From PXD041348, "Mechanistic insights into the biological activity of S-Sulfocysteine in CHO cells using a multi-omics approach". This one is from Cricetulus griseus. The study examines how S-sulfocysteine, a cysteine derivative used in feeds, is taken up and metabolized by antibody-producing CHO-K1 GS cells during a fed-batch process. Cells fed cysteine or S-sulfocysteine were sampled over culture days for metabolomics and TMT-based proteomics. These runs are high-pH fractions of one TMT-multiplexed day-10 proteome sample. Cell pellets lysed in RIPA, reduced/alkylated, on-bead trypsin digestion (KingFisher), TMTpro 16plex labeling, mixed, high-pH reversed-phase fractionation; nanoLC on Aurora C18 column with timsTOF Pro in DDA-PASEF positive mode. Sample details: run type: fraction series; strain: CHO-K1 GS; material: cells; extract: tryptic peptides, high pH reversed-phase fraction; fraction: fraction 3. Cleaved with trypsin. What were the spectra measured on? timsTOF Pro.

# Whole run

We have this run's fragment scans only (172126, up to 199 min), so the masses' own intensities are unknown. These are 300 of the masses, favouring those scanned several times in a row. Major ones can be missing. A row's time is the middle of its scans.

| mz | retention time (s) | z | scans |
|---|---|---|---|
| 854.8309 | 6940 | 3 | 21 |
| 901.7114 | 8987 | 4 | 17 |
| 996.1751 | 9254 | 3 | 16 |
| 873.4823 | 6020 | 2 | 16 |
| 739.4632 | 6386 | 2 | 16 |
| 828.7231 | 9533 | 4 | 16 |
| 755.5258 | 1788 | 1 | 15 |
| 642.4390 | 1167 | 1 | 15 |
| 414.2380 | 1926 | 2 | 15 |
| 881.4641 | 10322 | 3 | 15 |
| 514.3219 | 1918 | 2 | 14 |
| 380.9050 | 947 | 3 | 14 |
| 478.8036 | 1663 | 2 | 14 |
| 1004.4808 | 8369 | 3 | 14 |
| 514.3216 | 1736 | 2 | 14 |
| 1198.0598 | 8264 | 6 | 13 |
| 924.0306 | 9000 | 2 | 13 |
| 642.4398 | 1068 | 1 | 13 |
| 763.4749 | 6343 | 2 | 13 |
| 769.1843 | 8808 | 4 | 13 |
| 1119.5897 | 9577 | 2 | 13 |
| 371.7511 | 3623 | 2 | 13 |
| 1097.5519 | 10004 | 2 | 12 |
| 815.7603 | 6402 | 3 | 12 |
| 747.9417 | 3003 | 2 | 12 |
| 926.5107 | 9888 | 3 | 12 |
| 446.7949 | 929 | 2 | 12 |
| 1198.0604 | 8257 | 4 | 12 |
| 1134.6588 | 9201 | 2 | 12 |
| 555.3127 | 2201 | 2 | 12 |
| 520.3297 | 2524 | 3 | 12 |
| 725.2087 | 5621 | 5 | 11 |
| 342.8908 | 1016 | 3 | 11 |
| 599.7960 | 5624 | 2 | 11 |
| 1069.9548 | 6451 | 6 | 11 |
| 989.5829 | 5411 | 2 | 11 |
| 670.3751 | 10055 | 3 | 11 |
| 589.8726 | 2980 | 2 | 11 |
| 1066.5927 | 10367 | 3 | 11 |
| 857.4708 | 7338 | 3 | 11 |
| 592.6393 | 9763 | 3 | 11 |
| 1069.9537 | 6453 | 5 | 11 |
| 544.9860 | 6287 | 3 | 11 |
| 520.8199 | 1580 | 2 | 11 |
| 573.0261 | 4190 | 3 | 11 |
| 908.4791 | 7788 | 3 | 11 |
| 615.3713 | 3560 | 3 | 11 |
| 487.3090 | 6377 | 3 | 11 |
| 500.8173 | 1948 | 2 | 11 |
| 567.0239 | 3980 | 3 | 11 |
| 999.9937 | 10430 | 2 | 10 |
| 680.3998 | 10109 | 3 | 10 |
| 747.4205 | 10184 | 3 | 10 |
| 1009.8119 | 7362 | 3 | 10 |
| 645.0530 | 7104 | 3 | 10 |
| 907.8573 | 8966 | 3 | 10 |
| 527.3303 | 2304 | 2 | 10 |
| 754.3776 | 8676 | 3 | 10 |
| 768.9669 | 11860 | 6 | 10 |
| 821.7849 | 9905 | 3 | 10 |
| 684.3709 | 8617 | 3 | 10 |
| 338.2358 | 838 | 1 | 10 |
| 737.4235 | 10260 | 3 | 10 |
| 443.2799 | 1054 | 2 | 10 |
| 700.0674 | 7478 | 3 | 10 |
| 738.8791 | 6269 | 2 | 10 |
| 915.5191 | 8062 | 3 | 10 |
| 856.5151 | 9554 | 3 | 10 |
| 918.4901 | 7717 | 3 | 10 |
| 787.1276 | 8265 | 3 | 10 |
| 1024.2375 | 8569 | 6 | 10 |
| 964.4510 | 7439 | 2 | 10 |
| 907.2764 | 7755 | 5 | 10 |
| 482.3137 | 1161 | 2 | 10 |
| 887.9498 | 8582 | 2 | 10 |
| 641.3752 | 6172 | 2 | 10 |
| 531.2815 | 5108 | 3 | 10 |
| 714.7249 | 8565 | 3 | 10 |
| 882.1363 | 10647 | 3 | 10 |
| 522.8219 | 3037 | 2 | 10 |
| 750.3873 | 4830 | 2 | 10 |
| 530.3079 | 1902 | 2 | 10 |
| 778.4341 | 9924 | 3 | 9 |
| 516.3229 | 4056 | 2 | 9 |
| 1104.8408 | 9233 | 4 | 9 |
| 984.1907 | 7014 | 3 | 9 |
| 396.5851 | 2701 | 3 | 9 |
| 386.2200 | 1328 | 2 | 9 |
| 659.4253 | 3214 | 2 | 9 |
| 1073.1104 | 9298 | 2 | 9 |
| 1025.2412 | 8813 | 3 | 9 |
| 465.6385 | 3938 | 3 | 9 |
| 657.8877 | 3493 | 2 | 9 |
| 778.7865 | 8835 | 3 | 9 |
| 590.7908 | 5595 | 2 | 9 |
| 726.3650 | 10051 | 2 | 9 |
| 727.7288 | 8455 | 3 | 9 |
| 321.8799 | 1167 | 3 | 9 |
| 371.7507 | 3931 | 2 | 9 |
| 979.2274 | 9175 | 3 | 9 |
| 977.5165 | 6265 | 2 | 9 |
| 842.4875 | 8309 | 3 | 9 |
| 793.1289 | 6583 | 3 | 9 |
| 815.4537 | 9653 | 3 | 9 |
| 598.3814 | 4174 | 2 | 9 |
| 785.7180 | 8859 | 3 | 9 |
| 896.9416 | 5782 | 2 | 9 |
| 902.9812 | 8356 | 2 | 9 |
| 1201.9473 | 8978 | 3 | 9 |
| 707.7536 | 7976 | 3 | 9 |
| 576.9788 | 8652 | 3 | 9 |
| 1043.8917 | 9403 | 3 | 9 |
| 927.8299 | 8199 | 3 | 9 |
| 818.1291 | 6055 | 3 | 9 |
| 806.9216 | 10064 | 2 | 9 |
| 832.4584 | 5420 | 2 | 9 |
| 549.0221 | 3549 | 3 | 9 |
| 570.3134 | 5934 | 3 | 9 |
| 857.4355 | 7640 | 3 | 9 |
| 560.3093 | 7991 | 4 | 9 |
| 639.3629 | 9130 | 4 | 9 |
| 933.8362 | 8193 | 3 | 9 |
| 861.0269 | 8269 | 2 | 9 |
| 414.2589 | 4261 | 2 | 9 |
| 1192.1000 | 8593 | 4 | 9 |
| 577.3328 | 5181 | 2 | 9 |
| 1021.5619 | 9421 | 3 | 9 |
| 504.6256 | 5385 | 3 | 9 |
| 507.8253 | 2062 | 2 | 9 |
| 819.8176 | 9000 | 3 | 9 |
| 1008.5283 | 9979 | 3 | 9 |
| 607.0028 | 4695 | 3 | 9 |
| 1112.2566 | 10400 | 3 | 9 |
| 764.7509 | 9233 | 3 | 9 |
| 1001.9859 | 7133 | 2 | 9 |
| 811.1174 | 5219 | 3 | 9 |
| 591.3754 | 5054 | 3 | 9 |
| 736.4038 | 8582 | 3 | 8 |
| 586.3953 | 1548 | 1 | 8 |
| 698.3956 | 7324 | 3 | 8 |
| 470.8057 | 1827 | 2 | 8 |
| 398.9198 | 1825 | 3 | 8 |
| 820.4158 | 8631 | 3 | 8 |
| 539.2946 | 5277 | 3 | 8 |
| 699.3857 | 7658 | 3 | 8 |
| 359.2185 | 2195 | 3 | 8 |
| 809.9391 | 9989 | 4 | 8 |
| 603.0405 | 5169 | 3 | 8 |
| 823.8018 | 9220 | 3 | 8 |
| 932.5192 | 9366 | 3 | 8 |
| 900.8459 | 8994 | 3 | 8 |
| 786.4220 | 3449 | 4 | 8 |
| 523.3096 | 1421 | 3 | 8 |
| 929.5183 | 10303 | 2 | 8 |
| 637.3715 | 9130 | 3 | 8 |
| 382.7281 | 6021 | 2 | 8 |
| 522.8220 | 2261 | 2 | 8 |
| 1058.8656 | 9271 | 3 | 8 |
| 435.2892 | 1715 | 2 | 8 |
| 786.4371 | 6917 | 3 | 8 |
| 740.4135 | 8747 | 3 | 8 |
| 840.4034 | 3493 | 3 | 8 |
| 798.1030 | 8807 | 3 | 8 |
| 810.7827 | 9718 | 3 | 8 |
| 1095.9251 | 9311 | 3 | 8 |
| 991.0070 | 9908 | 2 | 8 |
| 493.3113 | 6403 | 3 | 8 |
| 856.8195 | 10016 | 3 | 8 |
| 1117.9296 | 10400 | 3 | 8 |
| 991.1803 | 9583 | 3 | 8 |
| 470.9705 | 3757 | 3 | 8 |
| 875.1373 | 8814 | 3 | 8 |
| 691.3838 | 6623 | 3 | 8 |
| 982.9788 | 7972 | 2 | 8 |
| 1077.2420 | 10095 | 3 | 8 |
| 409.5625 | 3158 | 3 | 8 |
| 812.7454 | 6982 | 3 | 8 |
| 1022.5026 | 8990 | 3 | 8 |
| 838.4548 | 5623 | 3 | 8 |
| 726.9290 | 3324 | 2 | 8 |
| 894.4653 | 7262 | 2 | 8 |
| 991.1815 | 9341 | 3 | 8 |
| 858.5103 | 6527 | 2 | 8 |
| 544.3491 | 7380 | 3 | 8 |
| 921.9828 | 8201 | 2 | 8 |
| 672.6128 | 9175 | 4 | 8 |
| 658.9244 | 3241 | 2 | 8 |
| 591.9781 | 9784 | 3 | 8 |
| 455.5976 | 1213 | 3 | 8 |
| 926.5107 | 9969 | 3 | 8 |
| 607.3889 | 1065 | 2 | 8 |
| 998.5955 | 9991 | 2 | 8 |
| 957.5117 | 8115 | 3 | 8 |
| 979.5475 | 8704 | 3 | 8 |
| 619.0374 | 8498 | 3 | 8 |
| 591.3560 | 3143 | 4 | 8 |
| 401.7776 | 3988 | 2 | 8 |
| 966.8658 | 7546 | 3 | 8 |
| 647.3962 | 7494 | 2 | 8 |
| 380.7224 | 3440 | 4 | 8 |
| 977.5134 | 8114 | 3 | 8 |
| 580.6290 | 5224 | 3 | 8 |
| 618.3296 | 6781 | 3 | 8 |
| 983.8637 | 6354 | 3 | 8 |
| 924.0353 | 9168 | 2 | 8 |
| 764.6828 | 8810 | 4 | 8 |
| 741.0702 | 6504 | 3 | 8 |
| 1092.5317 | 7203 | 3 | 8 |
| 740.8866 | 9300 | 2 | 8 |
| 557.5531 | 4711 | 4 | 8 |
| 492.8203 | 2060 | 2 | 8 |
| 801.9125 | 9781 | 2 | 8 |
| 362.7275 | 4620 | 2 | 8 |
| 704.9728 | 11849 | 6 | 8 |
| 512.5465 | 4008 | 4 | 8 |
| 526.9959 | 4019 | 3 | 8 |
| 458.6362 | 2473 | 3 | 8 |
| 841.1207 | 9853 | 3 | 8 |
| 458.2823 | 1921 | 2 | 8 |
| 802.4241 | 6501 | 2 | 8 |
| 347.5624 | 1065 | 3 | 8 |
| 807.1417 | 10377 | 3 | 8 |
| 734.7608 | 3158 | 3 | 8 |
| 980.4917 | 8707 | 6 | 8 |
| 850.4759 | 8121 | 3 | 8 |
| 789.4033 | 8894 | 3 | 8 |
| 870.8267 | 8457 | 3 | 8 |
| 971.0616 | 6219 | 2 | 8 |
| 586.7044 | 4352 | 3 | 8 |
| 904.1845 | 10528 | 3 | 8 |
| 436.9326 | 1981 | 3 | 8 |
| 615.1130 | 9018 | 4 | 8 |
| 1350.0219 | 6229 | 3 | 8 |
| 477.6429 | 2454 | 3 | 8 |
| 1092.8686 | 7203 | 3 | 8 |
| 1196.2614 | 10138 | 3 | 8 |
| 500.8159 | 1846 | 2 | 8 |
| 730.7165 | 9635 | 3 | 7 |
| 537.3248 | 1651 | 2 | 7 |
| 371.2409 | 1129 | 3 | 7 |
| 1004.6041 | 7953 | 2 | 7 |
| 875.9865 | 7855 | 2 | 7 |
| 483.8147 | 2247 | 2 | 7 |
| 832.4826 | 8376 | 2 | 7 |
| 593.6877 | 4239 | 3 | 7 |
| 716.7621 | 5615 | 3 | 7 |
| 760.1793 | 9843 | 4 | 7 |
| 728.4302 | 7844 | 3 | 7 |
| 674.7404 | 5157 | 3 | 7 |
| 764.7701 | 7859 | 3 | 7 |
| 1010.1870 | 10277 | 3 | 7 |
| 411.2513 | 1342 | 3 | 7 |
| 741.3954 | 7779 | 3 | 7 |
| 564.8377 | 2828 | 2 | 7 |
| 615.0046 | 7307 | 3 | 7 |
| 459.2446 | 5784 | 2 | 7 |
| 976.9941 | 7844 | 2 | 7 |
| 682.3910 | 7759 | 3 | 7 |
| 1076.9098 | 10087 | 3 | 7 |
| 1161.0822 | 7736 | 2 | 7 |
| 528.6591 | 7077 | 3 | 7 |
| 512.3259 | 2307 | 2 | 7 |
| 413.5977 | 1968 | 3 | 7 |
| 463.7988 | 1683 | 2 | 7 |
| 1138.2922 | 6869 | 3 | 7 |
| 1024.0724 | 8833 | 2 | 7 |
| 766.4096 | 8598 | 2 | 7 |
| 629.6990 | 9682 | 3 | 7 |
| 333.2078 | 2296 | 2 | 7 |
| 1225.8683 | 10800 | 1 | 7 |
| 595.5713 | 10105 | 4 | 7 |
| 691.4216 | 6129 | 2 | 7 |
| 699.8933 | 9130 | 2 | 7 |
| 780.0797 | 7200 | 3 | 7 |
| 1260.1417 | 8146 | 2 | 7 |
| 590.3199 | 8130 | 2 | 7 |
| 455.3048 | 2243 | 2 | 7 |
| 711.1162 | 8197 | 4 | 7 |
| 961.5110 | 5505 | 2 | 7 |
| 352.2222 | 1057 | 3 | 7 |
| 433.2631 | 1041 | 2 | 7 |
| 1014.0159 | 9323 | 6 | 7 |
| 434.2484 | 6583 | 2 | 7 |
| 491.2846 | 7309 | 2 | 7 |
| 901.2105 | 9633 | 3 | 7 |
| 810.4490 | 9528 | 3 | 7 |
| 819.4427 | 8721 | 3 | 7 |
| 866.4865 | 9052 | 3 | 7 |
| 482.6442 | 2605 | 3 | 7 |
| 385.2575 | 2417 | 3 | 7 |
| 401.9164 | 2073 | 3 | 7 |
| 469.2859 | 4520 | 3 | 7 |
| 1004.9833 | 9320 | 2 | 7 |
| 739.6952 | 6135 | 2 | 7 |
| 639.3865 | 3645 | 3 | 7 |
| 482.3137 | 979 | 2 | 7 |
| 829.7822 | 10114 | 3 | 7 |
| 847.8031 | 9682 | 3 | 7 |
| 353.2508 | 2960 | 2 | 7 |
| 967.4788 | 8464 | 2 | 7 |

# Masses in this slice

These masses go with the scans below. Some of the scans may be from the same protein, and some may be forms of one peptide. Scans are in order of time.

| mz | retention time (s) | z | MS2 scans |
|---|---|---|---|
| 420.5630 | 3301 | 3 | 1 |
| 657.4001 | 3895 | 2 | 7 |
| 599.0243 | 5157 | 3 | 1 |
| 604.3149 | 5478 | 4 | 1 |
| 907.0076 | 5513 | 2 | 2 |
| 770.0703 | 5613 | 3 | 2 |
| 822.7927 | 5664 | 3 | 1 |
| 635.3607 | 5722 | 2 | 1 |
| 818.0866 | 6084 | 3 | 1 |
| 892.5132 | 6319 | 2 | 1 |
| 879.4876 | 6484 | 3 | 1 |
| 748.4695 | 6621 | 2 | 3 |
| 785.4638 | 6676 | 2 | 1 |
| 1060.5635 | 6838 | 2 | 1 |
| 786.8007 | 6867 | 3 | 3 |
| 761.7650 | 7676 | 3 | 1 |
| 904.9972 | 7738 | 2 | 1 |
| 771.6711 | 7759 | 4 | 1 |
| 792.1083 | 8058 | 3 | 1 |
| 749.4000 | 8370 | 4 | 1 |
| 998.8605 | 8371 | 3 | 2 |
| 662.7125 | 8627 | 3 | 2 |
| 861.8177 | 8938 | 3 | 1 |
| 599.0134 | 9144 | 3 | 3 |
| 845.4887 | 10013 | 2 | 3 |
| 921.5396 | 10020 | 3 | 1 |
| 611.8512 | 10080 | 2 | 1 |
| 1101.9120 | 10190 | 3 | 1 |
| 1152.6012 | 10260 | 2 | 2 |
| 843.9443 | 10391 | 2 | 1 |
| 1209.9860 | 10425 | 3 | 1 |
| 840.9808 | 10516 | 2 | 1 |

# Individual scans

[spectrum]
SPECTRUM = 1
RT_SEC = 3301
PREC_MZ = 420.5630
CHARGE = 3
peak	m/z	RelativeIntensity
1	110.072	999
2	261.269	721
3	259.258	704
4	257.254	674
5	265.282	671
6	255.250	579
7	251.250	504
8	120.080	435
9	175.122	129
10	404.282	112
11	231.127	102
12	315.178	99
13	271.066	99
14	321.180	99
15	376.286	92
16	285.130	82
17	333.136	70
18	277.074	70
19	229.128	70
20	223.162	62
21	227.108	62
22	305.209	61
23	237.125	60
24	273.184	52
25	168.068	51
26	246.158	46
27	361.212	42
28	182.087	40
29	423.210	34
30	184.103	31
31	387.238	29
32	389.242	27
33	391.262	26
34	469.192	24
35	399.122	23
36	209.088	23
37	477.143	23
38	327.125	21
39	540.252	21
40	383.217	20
Matched peaks:
175.122 y1
246.158 y2
383.217 y3
404.282 b1
229.128 y2-NH3
376.286 a1
110.072 Imm-H
120.080 Imm-F
Putative peptide: (tmtpro)-VPNDFHAR
How sure: 0.90
Competing matches: -
Protein: tRNA pseudouridine synthase (H671_2g6112, A0A061IHN9)

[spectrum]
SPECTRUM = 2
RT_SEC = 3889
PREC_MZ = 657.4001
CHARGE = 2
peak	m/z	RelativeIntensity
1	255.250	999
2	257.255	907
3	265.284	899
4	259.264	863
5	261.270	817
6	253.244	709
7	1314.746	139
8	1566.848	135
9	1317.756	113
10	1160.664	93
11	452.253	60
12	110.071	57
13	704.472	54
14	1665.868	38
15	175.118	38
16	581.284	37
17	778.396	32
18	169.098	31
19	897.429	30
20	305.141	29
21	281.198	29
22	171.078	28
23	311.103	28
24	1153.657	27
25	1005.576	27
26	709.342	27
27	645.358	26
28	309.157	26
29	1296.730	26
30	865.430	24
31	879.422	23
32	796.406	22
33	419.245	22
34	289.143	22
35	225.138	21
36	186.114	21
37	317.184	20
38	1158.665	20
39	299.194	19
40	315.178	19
Matched peaks: nothing assigned
Putative peptide: no peptide assigned

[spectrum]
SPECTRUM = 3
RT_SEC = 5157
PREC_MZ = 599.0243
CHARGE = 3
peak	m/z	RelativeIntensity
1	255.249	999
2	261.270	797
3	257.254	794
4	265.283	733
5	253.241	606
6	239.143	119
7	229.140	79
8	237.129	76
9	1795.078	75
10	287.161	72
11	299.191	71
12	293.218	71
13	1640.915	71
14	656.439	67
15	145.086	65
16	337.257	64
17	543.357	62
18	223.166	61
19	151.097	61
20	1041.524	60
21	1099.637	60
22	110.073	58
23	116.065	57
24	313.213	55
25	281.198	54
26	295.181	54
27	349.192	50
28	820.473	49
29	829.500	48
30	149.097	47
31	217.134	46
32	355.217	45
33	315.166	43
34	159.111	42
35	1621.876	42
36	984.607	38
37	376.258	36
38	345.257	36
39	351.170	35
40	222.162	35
Matched peaks:
984.607 b6
1099.637 b7
543.357 b2-NH3
656.439 b3-NH3
Putative peptide: (tmtpro)-VRLPVDDSTGK(tmtpro)
How sure: 0.60
Competing matches: -
Protein: Kanadaptin (Slc4a1ap, G3GW95), if the peptide is right

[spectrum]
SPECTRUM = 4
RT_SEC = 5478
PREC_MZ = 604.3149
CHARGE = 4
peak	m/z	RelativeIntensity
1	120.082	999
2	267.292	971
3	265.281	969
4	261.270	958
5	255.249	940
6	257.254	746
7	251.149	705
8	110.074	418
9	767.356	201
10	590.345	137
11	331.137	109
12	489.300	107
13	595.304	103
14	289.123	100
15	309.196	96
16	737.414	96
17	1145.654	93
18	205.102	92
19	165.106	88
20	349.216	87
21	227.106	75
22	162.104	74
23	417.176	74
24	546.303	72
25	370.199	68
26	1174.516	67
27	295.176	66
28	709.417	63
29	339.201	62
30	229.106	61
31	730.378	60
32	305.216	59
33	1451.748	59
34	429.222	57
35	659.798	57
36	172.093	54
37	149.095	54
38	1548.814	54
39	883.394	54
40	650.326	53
Matched peaks:
595.304 y4
767.356 y6
1451.748 y9
1548.814 y10
489.300 b2
590.345 b3
737.414 b4
110.074 Imm-H
120.082 Imm-F
305.216 cleaved tag
Putative peptide: (tmtpro)-PSTFEPHK(tmtpro)DGDFC(cam)IR
How sure: 0.90
Competing matches: -
Protein: Calpain-2 catalytic subunit (Capn2, A0A8C2N0P3)

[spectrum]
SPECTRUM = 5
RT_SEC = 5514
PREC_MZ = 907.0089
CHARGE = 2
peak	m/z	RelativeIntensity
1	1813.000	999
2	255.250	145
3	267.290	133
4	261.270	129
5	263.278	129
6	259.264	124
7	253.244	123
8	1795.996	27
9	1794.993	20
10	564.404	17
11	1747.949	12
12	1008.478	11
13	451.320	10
Matched peaks:
451.320 y1
564.404 y2
1008.478 b6
Putative peptide: (tmtpro)-ENVSNC(cam)IQLK(tmtpro)
How sure: 0.90
Competing matches: -
Protein: Malignant T-cell-amplified sequence (Mcts1, A0A3L7H1Q9)

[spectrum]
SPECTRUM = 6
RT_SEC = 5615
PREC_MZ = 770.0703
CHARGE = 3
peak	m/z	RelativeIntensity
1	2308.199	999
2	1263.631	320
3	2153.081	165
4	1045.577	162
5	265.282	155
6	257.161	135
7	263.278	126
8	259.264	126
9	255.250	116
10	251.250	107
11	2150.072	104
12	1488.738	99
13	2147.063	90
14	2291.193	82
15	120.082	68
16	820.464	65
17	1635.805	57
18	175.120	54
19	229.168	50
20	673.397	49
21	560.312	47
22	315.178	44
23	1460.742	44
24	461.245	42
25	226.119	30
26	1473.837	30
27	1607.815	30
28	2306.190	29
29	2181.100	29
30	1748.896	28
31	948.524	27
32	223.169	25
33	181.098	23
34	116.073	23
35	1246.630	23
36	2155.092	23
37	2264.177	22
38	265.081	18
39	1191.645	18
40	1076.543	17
Matched peaks:
175.120 y1
461.245 y5
560.312 y6
673.397 y7
820.464 y8
948.524 y9
1045.577 y10
1263.631 b8
1488.738 b10
1635.805 b11
1748.896 b12
1460.742 a10
1607.815 a11
2308.199 p
120.082 Imm-F
Putative peptide: (tmtpro)-RPTEIC(cam)SDPQFIVGGATR
How sure: 0.90
Competing matches: -
Protein: Calpain-2 catalytic subunit (Capn2, A0A8C2N0P3)

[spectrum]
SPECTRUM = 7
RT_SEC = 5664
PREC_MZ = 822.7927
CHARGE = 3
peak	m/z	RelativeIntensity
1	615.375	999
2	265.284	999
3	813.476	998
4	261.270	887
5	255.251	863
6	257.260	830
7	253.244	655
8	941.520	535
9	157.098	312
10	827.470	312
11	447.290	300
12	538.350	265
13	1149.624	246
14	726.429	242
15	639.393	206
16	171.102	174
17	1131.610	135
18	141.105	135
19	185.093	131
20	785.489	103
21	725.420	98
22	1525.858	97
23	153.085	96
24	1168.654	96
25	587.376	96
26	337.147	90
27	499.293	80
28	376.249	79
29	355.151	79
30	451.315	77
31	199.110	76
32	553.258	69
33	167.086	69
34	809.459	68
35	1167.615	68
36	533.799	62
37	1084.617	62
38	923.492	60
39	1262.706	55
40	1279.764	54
Matched peaks:
451.315 y1
538.350 y2
639.393 y3
726.429 y4
827.470 y5
941.520 y6
1168.654 y8
376.249 b1
447.290 b2
615.375 b4
813.476 b6
1084.617 b9
1525.858 b13
809.459 y5-H2O
1167.615 b10-H2O
157.098 internal PS-CO
185.093 internal PS
Putative peptide: (tmtpro)-AAPAPTPSSTININTSTSK(tmtpro)
How sure: 0.99
Competing matches: -
Protein: CDK2-associated and cullin domain-containing protein 1 (Cacul1, A0A8C2LTS2)

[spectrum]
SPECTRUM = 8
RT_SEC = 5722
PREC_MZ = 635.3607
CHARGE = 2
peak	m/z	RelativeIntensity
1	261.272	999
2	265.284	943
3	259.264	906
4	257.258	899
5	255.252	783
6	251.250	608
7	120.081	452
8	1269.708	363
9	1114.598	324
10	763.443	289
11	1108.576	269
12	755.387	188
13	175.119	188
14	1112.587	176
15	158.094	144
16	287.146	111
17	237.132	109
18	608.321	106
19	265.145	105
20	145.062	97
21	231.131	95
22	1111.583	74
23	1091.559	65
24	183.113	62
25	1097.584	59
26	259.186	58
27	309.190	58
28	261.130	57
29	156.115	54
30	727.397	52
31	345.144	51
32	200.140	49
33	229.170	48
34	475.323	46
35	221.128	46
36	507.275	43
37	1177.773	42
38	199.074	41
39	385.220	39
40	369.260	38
Matched peaks:
175.119 y1
763.443 y6
507.275 b2
608.321 b3
755.387 b4
158.094 y1-NH3
385.220 y3-NH3
727.397 a4
1269.708 p
120.081 Imm-F
Putative peptide: (tmtpro)-SDTFINLR
How sure: 0.99
Competing matches: -
Protein: Calpain-2 catalytic subunit (Capn2, A0A8C2N0P3)

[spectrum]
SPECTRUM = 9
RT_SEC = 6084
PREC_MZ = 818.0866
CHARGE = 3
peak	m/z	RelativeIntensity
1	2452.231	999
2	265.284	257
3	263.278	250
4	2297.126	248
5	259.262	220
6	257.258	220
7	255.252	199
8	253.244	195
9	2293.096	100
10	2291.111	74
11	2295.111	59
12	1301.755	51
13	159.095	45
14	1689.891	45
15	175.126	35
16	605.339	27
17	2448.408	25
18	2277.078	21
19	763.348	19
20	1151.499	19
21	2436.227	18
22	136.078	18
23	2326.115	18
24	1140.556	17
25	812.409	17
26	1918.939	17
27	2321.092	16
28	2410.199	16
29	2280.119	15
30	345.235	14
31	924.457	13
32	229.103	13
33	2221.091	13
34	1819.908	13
Matched peaks:
605.339 y5
1301.755 y8
1689.891 y11
1918.939 y13
763.348 b4
1151.499 b7
924.457 b10++
2221.091 b13
812.409 p-NH3+++
2452.231 p
136.078 Imm-Y
Putative peptide: (tmtpro)-NDNDSWDYTK(tmtpro)PYLGR
How sure: 0.90
Competing matches: -
Protein: Heterogeneous nuclear ribonucleoprotein L-like isoform X3 (Hnrnpll, A0A9J7GE43)

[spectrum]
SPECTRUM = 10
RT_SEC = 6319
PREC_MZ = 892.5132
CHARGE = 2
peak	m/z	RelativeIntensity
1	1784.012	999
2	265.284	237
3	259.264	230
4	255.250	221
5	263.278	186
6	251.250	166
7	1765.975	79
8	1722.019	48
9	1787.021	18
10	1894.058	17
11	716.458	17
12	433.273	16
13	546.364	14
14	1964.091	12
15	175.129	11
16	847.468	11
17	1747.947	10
Matched peaks:
433.273 b1
546.364 b2
847.468 b4
1784.012 p
Putative peptide: (tmtpro)-QLWDTANTVK(tmtpro)
How sure: 0.90
Competing matches: -
Protein: Glycogen [starch] synthase (Gys1, A0A061I228)

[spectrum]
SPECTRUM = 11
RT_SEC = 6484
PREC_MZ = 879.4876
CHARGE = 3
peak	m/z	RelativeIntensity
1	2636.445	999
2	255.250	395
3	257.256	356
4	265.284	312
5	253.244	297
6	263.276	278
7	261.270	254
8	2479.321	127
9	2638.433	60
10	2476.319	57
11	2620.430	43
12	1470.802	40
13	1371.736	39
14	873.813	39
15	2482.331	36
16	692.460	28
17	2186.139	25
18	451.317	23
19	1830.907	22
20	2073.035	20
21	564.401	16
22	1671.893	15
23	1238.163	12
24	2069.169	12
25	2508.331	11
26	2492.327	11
Matched peaks:
451.317 y1
564.401 y2
692.460 y3
1371.736 b6
1470.802 b7
1671.893 b9
2073.035 b12
2186.139 b13
873.813 p-NH3+++
2636.445 p
Putative peptide: (tmtpro)-FDEK(tmtpro)ENVSNC(cam)IQLK(tmtpro)
How sure: 0.90
Competing matches: -
Protein: Malignant T-cell-amplified sequence (Mcts1, A0A3L7H1Q9)

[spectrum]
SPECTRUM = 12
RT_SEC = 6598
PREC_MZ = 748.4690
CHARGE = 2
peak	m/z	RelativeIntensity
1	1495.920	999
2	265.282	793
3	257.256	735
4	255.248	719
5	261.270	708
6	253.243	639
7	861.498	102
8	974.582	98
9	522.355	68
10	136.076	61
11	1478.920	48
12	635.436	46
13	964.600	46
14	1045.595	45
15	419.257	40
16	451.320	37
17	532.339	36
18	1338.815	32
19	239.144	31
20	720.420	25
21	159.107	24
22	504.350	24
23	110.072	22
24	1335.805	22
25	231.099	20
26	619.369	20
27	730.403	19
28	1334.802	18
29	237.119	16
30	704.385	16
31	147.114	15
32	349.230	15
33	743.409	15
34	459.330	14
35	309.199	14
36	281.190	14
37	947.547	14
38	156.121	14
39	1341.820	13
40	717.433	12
Matched peaks:
451.320 y1
522.355 y2
635.436 y3
964.600 y6
419.257 b1
532.339 b2
619.369 b3
861.498 b5
974.582 b6
730.403 b4-H2O
504.350 a2
Putative peptide: (tmtpro)-NISEIIAK(tmtpro)
How sure: 0.90
Competing matches: -
Protein: V-type proton ATPase subunit C (Atp6v1c1, A0A8C2MPF3)

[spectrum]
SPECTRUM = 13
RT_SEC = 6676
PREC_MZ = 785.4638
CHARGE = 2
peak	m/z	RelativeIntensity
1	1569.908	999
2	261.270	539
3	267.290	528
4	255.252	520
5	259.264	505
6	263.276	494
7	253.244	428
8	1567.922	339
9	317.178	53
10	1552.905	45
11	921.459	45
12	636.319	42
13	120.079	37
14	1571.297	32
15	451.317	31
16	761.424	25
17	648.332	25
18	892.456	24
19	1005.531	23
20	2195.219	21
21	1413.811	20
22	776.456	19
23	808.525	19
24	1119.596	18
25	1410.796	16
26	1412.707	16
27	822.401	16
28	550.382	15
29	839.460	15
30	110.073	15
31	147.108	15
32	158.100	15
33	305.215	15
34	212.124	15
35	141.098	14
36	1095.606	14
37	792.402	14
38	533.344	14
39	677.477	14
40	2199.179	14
Matched peaks:
451.317 y1
550.382 y2
636.319 b3
822.401 b4
921.459 b5
1119.596 b7
776.456 p-H2O++
1569.908 p
305.215 cleaved tag
Putative peptide: (tmtpro)-DTDWVVVK(tmtpro)
How sure: 0.50
Competing matches: -
Protein: Phosphatidylinositol 4-kinase type 2 (Pi4k2a, A0A8C2LMT4), if the peptide is right

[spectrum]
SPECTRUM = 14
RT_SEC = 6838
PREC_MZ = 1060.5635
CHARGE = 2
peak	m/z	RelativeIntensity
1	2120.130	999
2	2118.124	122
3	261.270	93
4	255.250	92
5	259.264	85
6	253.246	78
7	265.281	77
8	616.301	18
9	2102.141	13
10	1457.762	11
Matched peaks:
616.301 y5
2120.130 p
Putative peptide: (tmtpro)-VSVSSGPASPFALPQESR
How sure: 0.60
Competing matches: -
Protein: tRNA pseudouridine synthase (H671_2g6112, A0A061IHN9), if the peptide is right

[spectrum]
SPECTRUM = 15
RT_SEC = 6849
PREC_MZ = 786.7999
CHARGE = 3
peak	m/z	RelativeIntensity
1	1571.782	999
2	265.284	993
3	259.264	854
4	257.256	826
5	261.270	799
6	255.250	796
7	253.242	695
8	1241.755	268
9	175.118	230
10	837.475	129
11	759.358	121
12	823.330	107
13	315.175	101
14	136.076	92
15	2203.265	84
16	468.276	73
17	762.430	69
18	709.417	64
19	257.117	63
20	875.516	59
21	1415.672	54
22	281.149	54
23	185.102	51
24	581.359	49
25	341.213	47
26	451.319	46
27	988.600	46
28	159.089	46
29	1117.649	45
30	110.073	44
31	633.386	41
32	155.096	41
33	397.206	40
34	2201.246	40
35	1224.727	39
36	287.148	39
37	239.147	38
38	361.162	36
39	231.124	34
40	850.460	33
Matched peaks:
175.118 y1
1241.755 y8
633.386 b3
762.430 b4
875.516 b5
988.600 b6
1117.649 b7
1224.727 y8-NH3
Putative peptide: (tmtpro)-TQVELLEPPTPELK(tmtpro)R
How sure: 0.90
Competing matches: -
Protein: Glycogen [starch] synthase (Gys1, A0A061I228)

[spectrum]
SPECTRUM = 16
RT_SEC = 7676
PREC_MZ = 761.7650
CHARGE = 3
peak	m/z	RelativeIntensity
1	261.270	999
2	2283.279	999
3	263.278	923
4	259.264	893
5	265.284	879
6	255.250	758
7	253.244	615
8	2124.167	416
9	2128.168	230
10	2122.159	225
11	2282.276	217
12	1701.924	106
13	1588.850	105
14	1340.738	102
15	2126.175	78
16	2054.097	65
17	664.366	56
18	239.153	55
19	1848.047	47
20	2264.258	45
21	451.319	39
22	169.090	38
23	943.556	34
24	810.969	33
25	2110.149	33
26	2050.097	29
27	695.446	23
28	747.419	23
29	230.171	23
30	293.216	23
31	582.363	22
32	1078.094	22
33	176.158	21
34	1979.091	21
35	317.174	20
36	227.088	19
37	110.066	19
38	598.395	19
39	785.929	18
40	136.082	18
Matched peaks:
451.319 y1
582.363 y2
695.446 y3
943.556 y5
1848.047 y10
664.366 b3
1340.738 b6
1588.850 b8
1701.924 b9
785.929 b8-H2O++
2283.279 p
Putative peptide: (tmtpro)-MLDK(tmtpro)EDFTIMK(tmtpro)
How sure: 0.90
Competing matches: -
Protein: Glycogen [starch] synthase (Gys1, A0A061I228)

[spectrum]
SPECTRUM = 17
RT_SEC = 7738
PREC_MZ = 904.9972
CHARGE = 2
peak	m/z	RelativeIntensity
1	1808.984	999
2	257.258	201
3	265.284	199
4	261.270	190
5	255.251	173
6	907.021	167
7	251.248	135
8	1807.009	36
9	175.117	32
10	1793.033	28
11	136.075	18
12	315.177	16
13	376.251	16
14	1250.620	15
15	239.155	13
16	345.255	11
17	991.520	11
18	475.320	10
Matched peaks:
175.117 y1
376.251 b1
475.320 b2
1808.984 p
Putative peptide: (tmtpro)-AVGVQNFLEEAATR
How sure: 0.60
Competing matches: -
Protein: tRNA pseudouridine synthase (H671_2g6112, A0A061IHN9), if the peptide is right

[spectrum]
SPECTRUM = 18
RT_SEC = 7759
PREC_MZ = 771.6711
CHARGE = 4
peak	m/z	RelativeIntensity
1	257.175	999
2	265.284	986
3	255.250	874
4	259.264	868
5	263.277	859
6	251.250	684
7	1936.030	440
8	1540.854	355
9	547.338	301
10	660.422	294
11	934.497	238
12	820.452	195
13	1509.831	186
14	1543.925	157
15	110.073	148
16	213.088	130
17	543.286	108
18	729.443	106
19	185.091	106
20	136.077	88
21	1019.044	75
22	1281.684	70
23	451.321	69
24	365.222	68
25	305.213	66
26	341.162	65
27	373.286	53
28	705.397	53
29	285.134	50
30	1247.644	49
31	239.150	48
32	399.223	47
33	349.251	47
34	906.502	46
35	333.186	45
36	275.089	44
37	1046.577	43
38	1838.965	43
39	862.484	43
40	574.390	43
Matched peaks:
451.321 y1
1509.831 y7
862.484 y9++
1838.965 y10
1936.030 y11
1019.044 y12++
547.338 b2
660.422 b3
820.452 b4
934.497 b5
906.502 a5
136.077 Imm-Y
305.213 cleaved tag
Putative peptide: (tmtpro)-LEIC(cam)NLTPDTLTC(cam)DSYK(tmtpro)K(tmtpro)
How sure: 0.99
Competing matches: -
Protein: Calpain-2 catalytic subunit (Capn2, A0A8C2N0P3)

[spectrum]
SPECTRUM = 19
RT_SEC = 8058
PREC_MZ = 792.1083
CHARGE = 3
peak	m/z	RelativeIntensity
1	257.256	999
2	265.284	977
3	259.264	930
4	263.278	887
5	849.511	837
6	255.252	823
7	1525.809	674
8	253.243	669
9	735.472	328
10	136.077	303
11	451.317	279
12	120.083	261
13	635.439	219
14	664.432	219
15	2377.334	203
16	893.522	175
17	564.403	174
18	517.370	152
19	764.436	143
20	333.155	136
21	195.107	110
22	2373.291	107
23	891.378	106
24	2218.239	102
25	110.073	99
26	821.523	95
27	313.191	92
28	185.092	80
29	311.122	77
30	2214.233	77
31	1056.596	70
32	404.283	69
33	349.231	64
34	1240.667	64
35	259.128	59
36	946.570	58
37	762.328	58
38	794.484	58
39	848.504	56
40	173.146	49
Matched peaks:
451.317 y1
564.403 y2
635.439 y3
893.522 y5
1056.596 y6
1525.809 y11
404.283 b1
517.370 b2
664.432 b3
735.472 b4
849.511 b5
946.570 b6
821.523 a5
333.155 internal FAN
120.083 Imm-F
136.077 Imm-Y
Putative peptide: (tmtpro)-VLFANPPSSTYEEALK(tmtpro)
How sure: 0.99
Competing matches: -
Protein: Regulator of microtubule dynamics protein 1 (Rmdn1, A0A9J7FL53)

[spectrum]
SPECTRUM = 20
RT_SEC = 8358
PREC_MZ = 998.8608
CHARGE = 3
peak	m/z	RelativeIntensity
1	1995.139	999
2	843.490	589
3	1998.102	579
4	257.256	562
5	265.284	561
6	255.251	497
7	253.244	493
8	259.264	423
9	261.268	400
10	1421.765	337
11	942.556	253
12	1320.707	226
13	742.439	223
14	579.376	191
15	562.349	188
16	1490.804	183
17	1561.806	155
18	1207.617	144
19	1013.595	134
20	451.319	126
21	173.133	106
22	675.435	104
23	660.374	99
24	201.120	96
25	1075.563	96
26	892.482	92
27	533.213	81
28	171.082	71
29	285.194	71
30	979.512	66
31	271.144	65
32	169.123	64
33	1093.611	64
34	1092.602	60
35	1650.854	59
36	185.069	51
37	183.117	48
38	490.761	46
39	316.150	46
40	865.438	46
Matched peaks:
451.319 y1
579.376 y2
742.439 y3
843.490 y4
942.556 y5
1013.595 y6
562.349 b3
675.435 b4
892.482 b6
979.512 b7
1092.602 b8
1207.617 b9
1320.707 b10
1421.765 b11
1650.854 b14
1561.806 b13-H2O
316.150 internal SID
1093.611 b8 isotope
Putative peptide: (tmtpro)-GSLLGC(cam)SIDITSAADSEAVTYQK(tmtpro)
How sure: 0.99
Competing matches: -
Protein: Calpain-2 catalytic subunit (Capn2, A0A8C2N0P3)

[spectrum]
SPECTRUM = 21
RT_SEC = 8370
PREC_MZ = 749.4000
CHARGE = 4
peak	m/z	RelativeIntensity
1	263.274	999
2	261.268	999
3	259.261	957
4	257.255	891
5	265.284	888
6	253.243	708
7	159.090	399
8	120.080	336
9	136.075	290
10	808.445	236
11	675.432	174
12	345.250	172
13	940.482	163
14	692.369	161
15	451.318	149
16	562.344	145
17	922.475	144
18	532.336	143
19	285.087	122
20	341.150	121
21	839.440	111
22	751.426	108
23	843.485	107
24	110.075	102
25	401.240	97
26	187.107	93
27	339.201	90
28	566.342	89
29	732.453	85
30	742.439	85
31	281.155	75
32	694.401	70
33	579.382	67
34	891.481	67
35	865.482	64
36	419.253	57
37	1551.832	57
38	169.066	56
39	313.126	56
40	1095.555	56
The same neutral mass as scan 20, at another charge and at about the same time. Shared peaks include that scan's b3, b4, y1, y3 and y4.
Matched peaks:
451.318 y1
742.439 y3
843.485 y4
562.344 b3
675.432 b4
732.453 b5
136.075 Imm-Y
Putative peptide: (tmtpro)-GSLLGC(cam)SIDITSAADSEAVTYQK(tmtpro)
How sure: 0.90
Competing matches: -
Protein: Calpain-2 catalytic subunit (Capn2, A0A8C2N0P3)
Likely co-fragmented peptide: (tmtpro)-NIC(cam)FTVWDVGGQDK(tmtpro) (3+), giving b2 532.336, y2 566.342, b3 692.369, y3 694.401, y4 751.426, y5 808.445, b4 839.440, b5 940.482

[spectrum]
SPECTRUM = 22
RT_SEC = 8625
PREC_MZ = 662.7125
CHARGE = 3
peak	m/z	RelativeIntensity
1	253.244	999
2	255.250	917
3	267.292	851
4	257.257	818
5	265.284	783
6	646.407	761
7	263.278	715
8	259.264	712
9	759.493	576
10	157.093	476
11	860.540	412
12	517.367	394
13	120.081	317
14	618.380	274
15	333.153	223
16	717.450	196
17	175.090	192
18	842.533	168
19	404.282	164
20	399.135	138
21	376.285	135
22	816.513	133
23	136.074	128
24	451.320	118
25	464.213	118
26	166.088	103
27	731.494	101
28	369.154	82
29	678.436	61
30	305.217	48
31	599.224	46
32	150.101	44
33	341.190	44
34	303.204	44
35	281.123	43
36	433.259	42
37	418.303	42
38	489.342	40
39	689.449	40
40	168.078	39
Matched peaks:
451.320 y1
678.436 y3
418.303 b1
489.342 b2
618.380 b3
717.450 b4
120.081 Imm-F
305.217 cleaved tag
Putative peptide: (tmtpro)-IAEVPFSMENLK(tmtpro)
How sure: 0.50
Competing matches: -
Protein: PMS1 homolog 1, mismatch repair system component (LOC100751321, A0A8C2M4B1), if the peptide is right

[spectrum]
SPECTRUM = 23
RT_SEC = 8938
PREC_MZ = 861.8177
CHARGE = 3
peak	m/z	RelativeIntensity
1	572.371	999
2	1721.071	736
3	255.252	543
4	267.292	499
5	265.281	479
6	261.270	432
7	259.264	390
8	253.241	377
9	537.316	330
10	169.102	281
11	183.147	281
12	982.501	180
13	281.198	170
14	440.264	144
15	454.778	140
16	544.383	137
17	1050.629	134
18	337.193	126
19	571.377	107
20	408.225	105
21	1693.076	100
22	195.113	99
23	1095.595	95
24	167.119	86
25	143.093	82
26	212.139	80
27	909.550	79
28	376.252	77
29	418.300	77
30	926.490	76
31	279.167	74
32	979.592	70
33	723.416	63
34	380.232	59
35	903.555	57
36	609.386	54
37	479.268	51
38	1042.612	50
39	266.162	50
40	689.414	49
Matched peaks: nothing assigned
Putative peptide: no confident match

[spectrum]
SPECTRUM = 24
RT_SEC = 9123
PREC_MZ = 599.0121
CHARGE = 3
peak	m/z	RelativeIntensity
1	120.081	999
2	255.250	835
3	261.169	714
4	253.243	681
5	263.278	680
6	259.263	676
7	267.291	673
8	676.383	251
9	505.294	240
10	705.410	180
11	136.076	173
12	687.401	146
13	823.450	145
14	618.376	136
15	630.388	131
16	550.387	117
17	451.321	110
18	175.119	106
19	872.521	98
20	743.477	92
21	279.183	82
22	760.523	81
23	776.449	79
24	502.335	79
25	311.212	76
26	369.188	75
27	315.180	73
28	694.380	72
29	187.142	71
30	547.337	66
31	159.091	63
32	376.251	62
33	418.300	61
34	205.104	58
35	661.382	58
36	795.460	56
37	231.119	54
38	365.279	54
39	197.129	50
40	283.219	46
Matched peaks:
175.119 y1
502.335 y4
630.388 y5
743.477 y6
872.521 y7
376.251 b1
505.294 b2
618.376 b3
705.410 b4
776.449 b5
687.401 b4-H2O
120.081 Imm-F
Putative peptide: (tmtpro)-AEISAFELQTILR
How sure: 0.99
Competing matches: -
Protein: Calpain-2 catalytic subunit (Capn2, A0A8C2N0P3)

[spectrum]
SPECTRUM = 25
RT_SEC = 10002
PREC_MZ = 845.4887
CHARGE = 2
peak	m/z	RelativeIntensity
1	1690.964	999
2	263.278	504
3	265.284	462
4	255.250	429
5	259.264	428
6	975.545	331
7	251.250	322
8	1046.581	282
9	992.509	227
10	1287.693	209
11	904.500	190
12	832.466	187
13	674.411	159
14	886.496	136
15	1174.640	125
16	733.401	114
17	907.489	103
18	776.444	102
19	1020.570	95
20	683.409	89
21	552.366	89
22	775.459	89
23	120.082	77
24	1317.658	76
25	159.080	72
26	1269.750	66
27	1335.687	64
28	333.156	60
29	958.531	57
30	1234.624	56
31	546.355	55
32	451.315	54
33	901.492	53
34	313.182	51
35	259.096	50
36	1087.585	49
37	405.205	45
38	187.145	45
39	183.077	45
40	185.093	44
Matched peaks:
546.355 b2
674.411 b3
775.459 b4
904.500 b5
975.545 b6
1046.581 b7
1174.640 b8
886.496 b5-H2O
958.531 b6-NH3
Putative peptide: (tmtpro)-QIQTEAAQLLTGL
How sure: 0.99
Competing matches: -
Protein: Regulator of microtubule dynamics protein 1 (Rmdn1, A0A9J7FL53)
Likely co-fragmented peptide: (tmtpro)-ALEDVC(cam)IETIEAGFMTK(tmtpro) (3+), giving y1 451.315, y2 552.366, y3 683.409, b4 733.401, b5 832.466, b8 1234.624

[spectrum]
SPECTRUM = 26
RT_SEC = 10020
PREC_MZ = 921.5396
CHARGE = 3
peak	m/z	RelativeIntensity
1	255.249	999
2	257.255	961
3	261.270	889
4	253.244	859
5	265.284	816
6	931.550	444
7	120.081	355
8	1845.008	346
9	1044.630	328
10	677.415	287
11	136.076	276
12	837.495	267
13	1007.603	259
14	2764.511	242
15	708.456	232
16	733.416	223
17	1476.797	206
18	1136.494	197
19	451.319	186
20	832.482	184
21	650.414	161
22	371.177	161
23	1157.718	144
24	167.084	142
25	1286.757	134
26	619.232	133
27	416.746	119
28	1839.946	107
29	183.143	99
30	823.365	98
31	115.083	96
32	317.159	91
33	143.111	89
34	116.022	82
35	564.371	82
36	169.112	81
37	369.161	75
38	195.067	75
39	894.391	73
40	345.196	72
Matched peaks:
451.319 y1
708.456 y4
837.495 y5
1007.603 y7
733.416 b4
832.482 b5
931.550 b6
1044.630 b7
1157.718 b8
1286.757 b9
Putative peptide: (tmtpro)-VTNNVVLLEPC(cam)LVGIEGSLK(tmtpro)
How sure: 0.99
Competing matches: -
Protein: Protein Mis18-beta (Oip5, A0A9J7GBQ0)

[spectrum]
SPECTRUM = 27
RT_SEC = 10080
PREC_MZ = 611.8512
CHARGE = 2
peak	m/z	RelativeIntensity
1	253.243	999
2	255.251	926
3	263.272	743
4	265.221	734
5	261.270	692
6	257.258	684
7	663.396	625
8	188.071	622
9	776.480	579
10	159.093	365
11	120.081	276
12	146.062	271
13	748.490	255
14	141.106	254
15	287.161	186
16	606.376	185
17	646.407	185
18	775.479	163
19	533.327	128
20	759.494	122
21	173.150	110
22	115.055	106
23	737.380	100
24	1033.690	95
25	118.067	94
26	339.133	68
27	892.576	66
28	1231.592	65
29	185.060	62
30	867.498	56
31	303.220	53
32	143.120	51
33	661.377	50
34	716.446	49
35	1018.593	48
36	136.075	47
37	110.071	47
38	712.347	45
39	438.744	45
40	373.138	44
Matched peaks:
606.376 b3
663.396 b4
776.480 b5
1018.593 b7
748.490 a5
159.093 Imm-W
Putative peptide: (tmtpro)-TLSGLLEW
How sure: 0.95
Competing matches: -
Protein: Heterogeneous nuclear ribonucleoprotein L-like isoform X3 (Hnrnpll, A0A9J7GE43)

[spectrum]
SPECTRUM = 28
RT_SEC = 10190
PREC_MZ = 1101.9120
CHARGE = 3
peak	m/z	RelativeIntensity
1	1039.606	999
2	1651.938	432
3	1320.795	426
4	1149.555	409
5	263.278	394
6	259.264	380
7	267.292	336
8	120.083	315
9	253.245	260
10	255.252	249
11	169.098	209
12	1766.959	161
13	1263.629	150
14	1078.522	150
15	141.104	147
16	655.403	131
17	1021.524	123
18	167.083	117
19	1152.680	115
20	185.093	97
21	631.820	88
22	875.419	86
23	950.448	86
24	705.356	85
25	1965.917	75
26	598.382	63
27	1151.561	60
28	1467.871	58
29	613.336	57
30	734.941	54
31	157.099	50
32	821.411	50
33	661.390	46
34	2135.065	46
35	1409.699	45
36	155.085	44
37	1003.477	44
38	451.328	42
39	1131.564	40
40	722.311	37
Matched peaks:
451.328 y1
598.382 y2
655.403 y3
1039.606 y7
1152.680 y8
1320.795 y10
1467.871 y11
1651.938 y13
1766.959 y14
821.411 b4
950.448 b5
1078.522 b7
1149.555 b8
1409.699 b10
1003.477 b6-H2O
1131.564 b8-H2O
1965.917 b15-H2O
169.098 internal PA
185.093 internal PS
613.336 internal PSFPAL
120.083 Imm-F
Putative peptide: (tmtpro)-NEC(cam)LEAGALFQDPSFPALPSSLGFK(tmtpro)
How sure: 0.99
Competing matches: -
Protein: Calpain-2 catalytic subunit (Capn2, A0A8C2N0P3)

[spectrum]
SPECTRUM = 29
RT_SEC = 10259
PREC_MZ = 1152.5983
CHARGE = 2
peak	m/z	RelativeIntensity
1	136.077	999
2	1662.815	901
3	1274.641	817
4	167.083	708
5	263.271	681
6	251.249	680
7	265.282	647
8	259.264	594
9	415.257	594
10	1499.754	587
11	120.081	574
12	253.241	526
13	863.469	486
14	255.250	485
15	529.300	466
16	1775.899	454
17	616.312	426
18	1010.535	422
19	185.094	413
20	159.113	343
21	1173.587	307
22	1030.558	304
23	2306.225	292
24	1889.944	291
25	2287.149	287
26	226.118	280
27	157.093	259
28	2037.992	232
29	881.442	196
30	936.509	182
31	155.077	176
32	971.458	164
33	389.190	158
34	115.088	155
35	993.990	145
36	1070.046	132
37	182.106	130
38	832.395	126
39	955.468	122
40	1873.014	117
Matched peaks:
415.257 y4
529.300 y5
1030.558 y9
863.469 b5
1010.535 b6
1173.587 b7
1274.641 b8
1499.754 b10
1662.815 b11
1775.899 b12
1889.944 b13
167.083 internal PS-H2O
185.094 internal PS
226.118 internal PQ
616.312 internal PQYLN
120.081 Imm-F
136.077 Imm-Y
Putative peptide: (tmtpro)-IC(cam)DGIFYTPQYLNPSVI
How sure: 0.99
Competing matches: -
Protein: 5'-AMP-activated protein kinase catalytic subunit alpha-1 (Prkaa1, A0A8C2LE67)

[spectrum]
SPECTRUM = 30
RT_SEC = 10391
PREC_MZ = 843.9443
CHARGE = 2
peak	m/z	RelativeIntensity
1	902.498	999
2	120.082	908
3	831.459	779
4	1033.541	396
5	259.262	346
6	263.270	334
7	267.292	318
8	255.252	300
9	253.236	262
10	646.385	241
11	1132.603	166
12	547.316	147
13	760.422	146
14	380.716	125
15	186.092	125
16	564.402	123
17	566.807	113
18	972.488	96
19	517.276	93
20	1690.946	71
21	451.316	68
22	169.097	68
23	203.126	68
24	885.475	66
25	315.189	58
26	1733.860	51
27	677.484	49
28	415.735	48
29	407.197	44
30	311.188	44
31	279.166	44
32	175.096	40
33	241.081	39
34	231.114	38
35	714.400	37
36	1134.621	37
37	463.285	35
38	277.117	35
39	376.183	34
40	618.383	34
Matched peaks:
279.166 y2
547.316 b2
646.385 b3
760.422 b4
831.459 b5
902.498 b6
1033.541 b7
1132.603 b8
885.475 b6-NH3
618.383 a3
231.114 internal MV
277.117 internal FE
376.183 internal VFE
120.082 Imm-F
Putative peptide: (tmtpro)-QNVNAAMVFEFL
How sure: 0.99
Competing matches: -
Protein: AP-2 complex subunit mu (Ap2m1, A0A8C2LUE8)

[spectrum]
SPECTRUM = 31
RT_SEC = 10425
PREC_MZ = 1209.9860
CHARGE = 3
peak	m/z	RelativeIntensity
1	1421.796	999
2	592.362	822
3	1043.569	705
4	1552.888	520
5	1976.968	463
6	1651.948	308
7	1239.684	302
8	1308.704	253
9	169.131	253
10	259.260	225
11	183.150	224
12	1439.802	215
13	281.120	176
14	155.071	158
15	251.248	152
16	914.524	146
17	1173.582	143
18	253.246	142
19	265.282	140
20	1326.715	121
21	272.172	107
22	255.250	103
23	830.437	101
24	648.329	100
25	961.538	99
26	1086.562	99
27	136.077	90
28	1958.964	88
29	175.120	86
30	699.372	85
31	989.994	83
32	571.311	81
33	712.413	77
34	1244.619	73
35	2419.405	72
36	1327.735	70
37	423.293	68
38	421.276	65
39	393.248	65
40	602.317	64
Matched peaks:
175.120 y1
272.172 y2
571.311 y5
699.372 y6
1086.562 y10
1173.582 y11
1244.619 y12
1976.968 y18
592.362 b3
914.524 b6
1043.569 b7
1239.684 b9
1326.715 b10
1439.802 b11
1552.888 b12
1651.948 b13
1958.964 y18-H2O
1308.704 b10-H2O
1421.796 b11-H2O
423.293 internal IIVP
602.317 internal PIIYD
648.329 internal PPQEPV
136.077 Imm-Y
Putative peptide: (tmtpro)-TSVPPQEPVSIIVPIIYDMASGTTQQADIPR
How sure: 0.99
Competing matches: -
Protein: Mediator of RNA polymerase II transcription subunit 14 (Med14, A0A8C2LFG9)

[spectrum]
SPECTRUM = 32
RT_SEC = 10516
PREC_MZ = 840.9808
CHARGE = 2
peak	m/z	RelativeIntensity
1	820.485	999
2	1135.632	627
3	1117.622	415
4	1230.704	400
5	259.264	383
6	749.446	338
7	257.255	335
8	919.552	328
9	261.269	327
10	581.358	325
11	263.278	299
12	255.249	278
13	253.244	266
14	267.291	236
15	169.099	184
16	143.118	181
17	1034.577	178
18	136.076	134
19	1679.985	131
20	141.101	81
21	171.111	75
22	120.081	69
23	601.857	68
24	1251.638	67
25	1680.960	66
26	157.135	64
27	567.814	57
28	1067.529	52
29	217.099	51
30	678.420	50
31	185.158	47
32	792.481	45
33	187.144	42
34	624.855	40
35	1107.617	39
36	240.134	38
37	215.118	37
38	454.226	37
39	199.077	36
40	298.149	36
Matched peaks:
581.358 b2
749.446 b4
820.485 b5
919.552 b6
1034.577 b7
1135.632 b8
1117.622 b8-H2O
1230.704 b9-H2O
143.118 internal AV-CO
171.111 internal AV
240.134 internal PAA
454.226 internal PAAVD
136.076 Imm-Y
Putative peptide: (tmtpro)-LYPAAVDTIVAIM
How sure: 0.99
Competing matches: -
Protein: Malignant T-cell-amplified sequence (Mcts1, A0A3L7H1Q9)

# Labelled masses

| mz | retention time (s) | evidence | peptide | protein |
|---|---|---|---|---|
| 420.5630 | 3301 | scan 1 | (tmtpro)-VPNDFHAR | tRNA pseudouridine synthase (A0A061IHN9) |
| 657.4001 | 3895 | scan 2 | unknown | - |
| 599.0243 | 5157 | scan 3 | (tmtpro)-VRLPVDDSTGK(tmtpro) (uncertain) | Slc4a1ap, if the peptide is right |
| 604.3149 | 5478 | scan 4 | (tmtpro)-PSTFEPHK(tmtpro)DGDFC(cam)IR | Capn2 |
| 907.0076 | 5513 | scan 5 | (tmtpro)-ENVSNC(cam)IQLK(tmtpro) | Mcts1 |
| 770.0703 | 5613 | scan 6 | (tmtpro)-RPTEIC(cam)SDPQFIVGGATR | Capn2 |
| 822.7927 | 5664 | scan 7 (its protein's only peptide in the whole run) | (tmtpro)-AAPAPTPSSTININTSTSK(tmtpro) | Cacul1 (rests on one peptide) |
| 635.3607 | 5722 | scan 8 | (tmtpro)-SDTFINLR | Capn2 |
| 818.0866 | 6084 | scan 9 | (tmtpro)-NDNDSWDYTK(tmtpro)PYLGR | Hnrnpll |
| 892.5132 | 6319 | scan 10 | (tmtpro)-QLWDTANTVK(tmtpro) | Gys1 |
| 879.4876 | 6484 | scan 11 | (tmtpro)-FDEK(tmtpro)ENVSNC(cam)IQLK(tmtpro) | Mcts1 |
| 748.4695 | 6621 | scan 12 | (tmtpro)-NISEIIAK(tmtpro) | Atp6v1c1 |
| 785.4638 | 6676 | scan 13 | (tmtpro)-DTDWVVVK(tmtpro) (uncertain) | Pi4k2a, if the peptide is right |
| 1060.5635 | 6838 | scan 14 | (tmtpro)-VSVSSGPASPFALPQESR (uncertain) | tRNA pseudouridine synthase (A0A061IHN9), if the peptide is right |
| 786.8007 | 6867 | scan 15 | (tmtpro)-TQVELLEPPTPELK(tmtpro)R | Gys1 |
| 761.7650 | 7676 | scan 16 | (tmtpro)-MLDK(tmtpro)EDFTIMK(tmtpro) | Gys1 |
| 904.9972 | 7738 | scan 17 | (tmtpro)-AVGVQNFLEEAATR (uncertain) | tRNA pseudouridine synthase (A0A061IHN9), if the peptide is right |
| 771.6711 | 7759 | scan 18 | (tmtpro)-LEIC(cam)NLTPDTLTC(cam)DSYK(tmtpro)K(tmtpro) | Capn2 |
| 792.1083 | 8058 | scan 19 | (tmtpro)-VLFANPPSSTYEEALK(tmtpro) | Rmdn1 |
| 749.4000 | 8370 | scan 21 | (tmtpro)-GSLLGC(cam)SIDITSAADSEAVTYQK(tmtpro) | Capn2 |
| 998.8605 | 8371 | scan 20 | (tmtpro)-GSLLGC(cam)SIDITSAADSEAVTYQK(tmtpro) | Capn2 |
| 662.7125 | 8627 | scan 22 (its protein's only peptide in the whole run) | (tmtpro)-IAEVPFSMENLK(tmtpro) (uncertain) | PMS1 homolog 1, mismatch repair system component (A0A8C2M4B1), if the peptide is right (rests on one peptide) |
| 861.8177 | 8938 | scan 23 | unknown | - |
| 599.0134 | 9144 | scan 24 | (tmtpro)-AEISAFELQTILR | Capn2 |
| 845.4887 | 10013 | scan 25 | (tmtpro)-QIQTEAAQLLTGL | Rmdn1 |
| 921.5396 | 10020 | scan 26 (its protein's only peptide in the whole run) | (tmtpro)-VTNNVVLLEPC(cam)LVGIEGSLK(tmtpro) | Oip5 (rests on one peptide) |
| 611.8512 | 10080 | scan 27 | (tmtpro)-TLSGLLEW | Hnrnpll |
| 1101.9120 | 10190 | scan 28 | (tmtpro)-NEC(cam)LEAGALFQDPSFPALPSSLGFK(tmtpro) | Capn2 |
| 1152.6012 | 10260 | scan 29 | (tmtpro)-IC(cam)DGIFYTPQYLNPSVI | Prkaa1 |
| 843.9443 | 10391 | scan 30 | (tmtpro)-QNVNAAMVFEFL | Ap2m1 |
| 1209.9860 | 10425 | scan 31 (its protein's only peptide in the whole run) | (tmtpro)-TSVPPQEPVSIIVPIIYDMASGTTQQADIPR | Med14 (rests on one peptide) |
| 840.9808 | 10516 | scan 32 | (tmtpro)-LYPAAVDTIVAIM | Mcts1 |

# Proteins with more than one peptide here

- Scans 4, 6, 8, 18, 20, 21, 24 and 28: 7 peptides of Calpain-2 catalytic subunit (Capn2, A0A8C2N0P3). These scans cover residues 37-61, 77-94, 235-257, 338-355, 460-467, 484-498 and 544-556 of its 705 residues.
- Scans 5, 11 and 32: 3 peptides of Malignant T-cell-amplified sequence (Mcts1, A0A3L7H1Q9). These scans cover residues 6-19 and 124-136 of its 182 residues.
- Scans 9 and 27: 2 peptides of Heterogeneous nuclear ribonucleoprotein L-like isoform X3 (Hnrnpll, A0A9J7GE43). These scans cover residues 309-323 and 553-560 of its 599 residues.
- Scans 10, 15 and 16: 3 peptides of Glycogen [starch] synthase (Gys1, A0A061I228). These scans cover residues 75-89, 388-397 and 419-429 of its 738 residues.
- Scans 19 and 25: 2 peptides of Regulator of microtubule dynamics protein 1 (Rmdn1, A0A9J7FL53). These scans cover residues 231-246 and 298-310 of its 310 residues.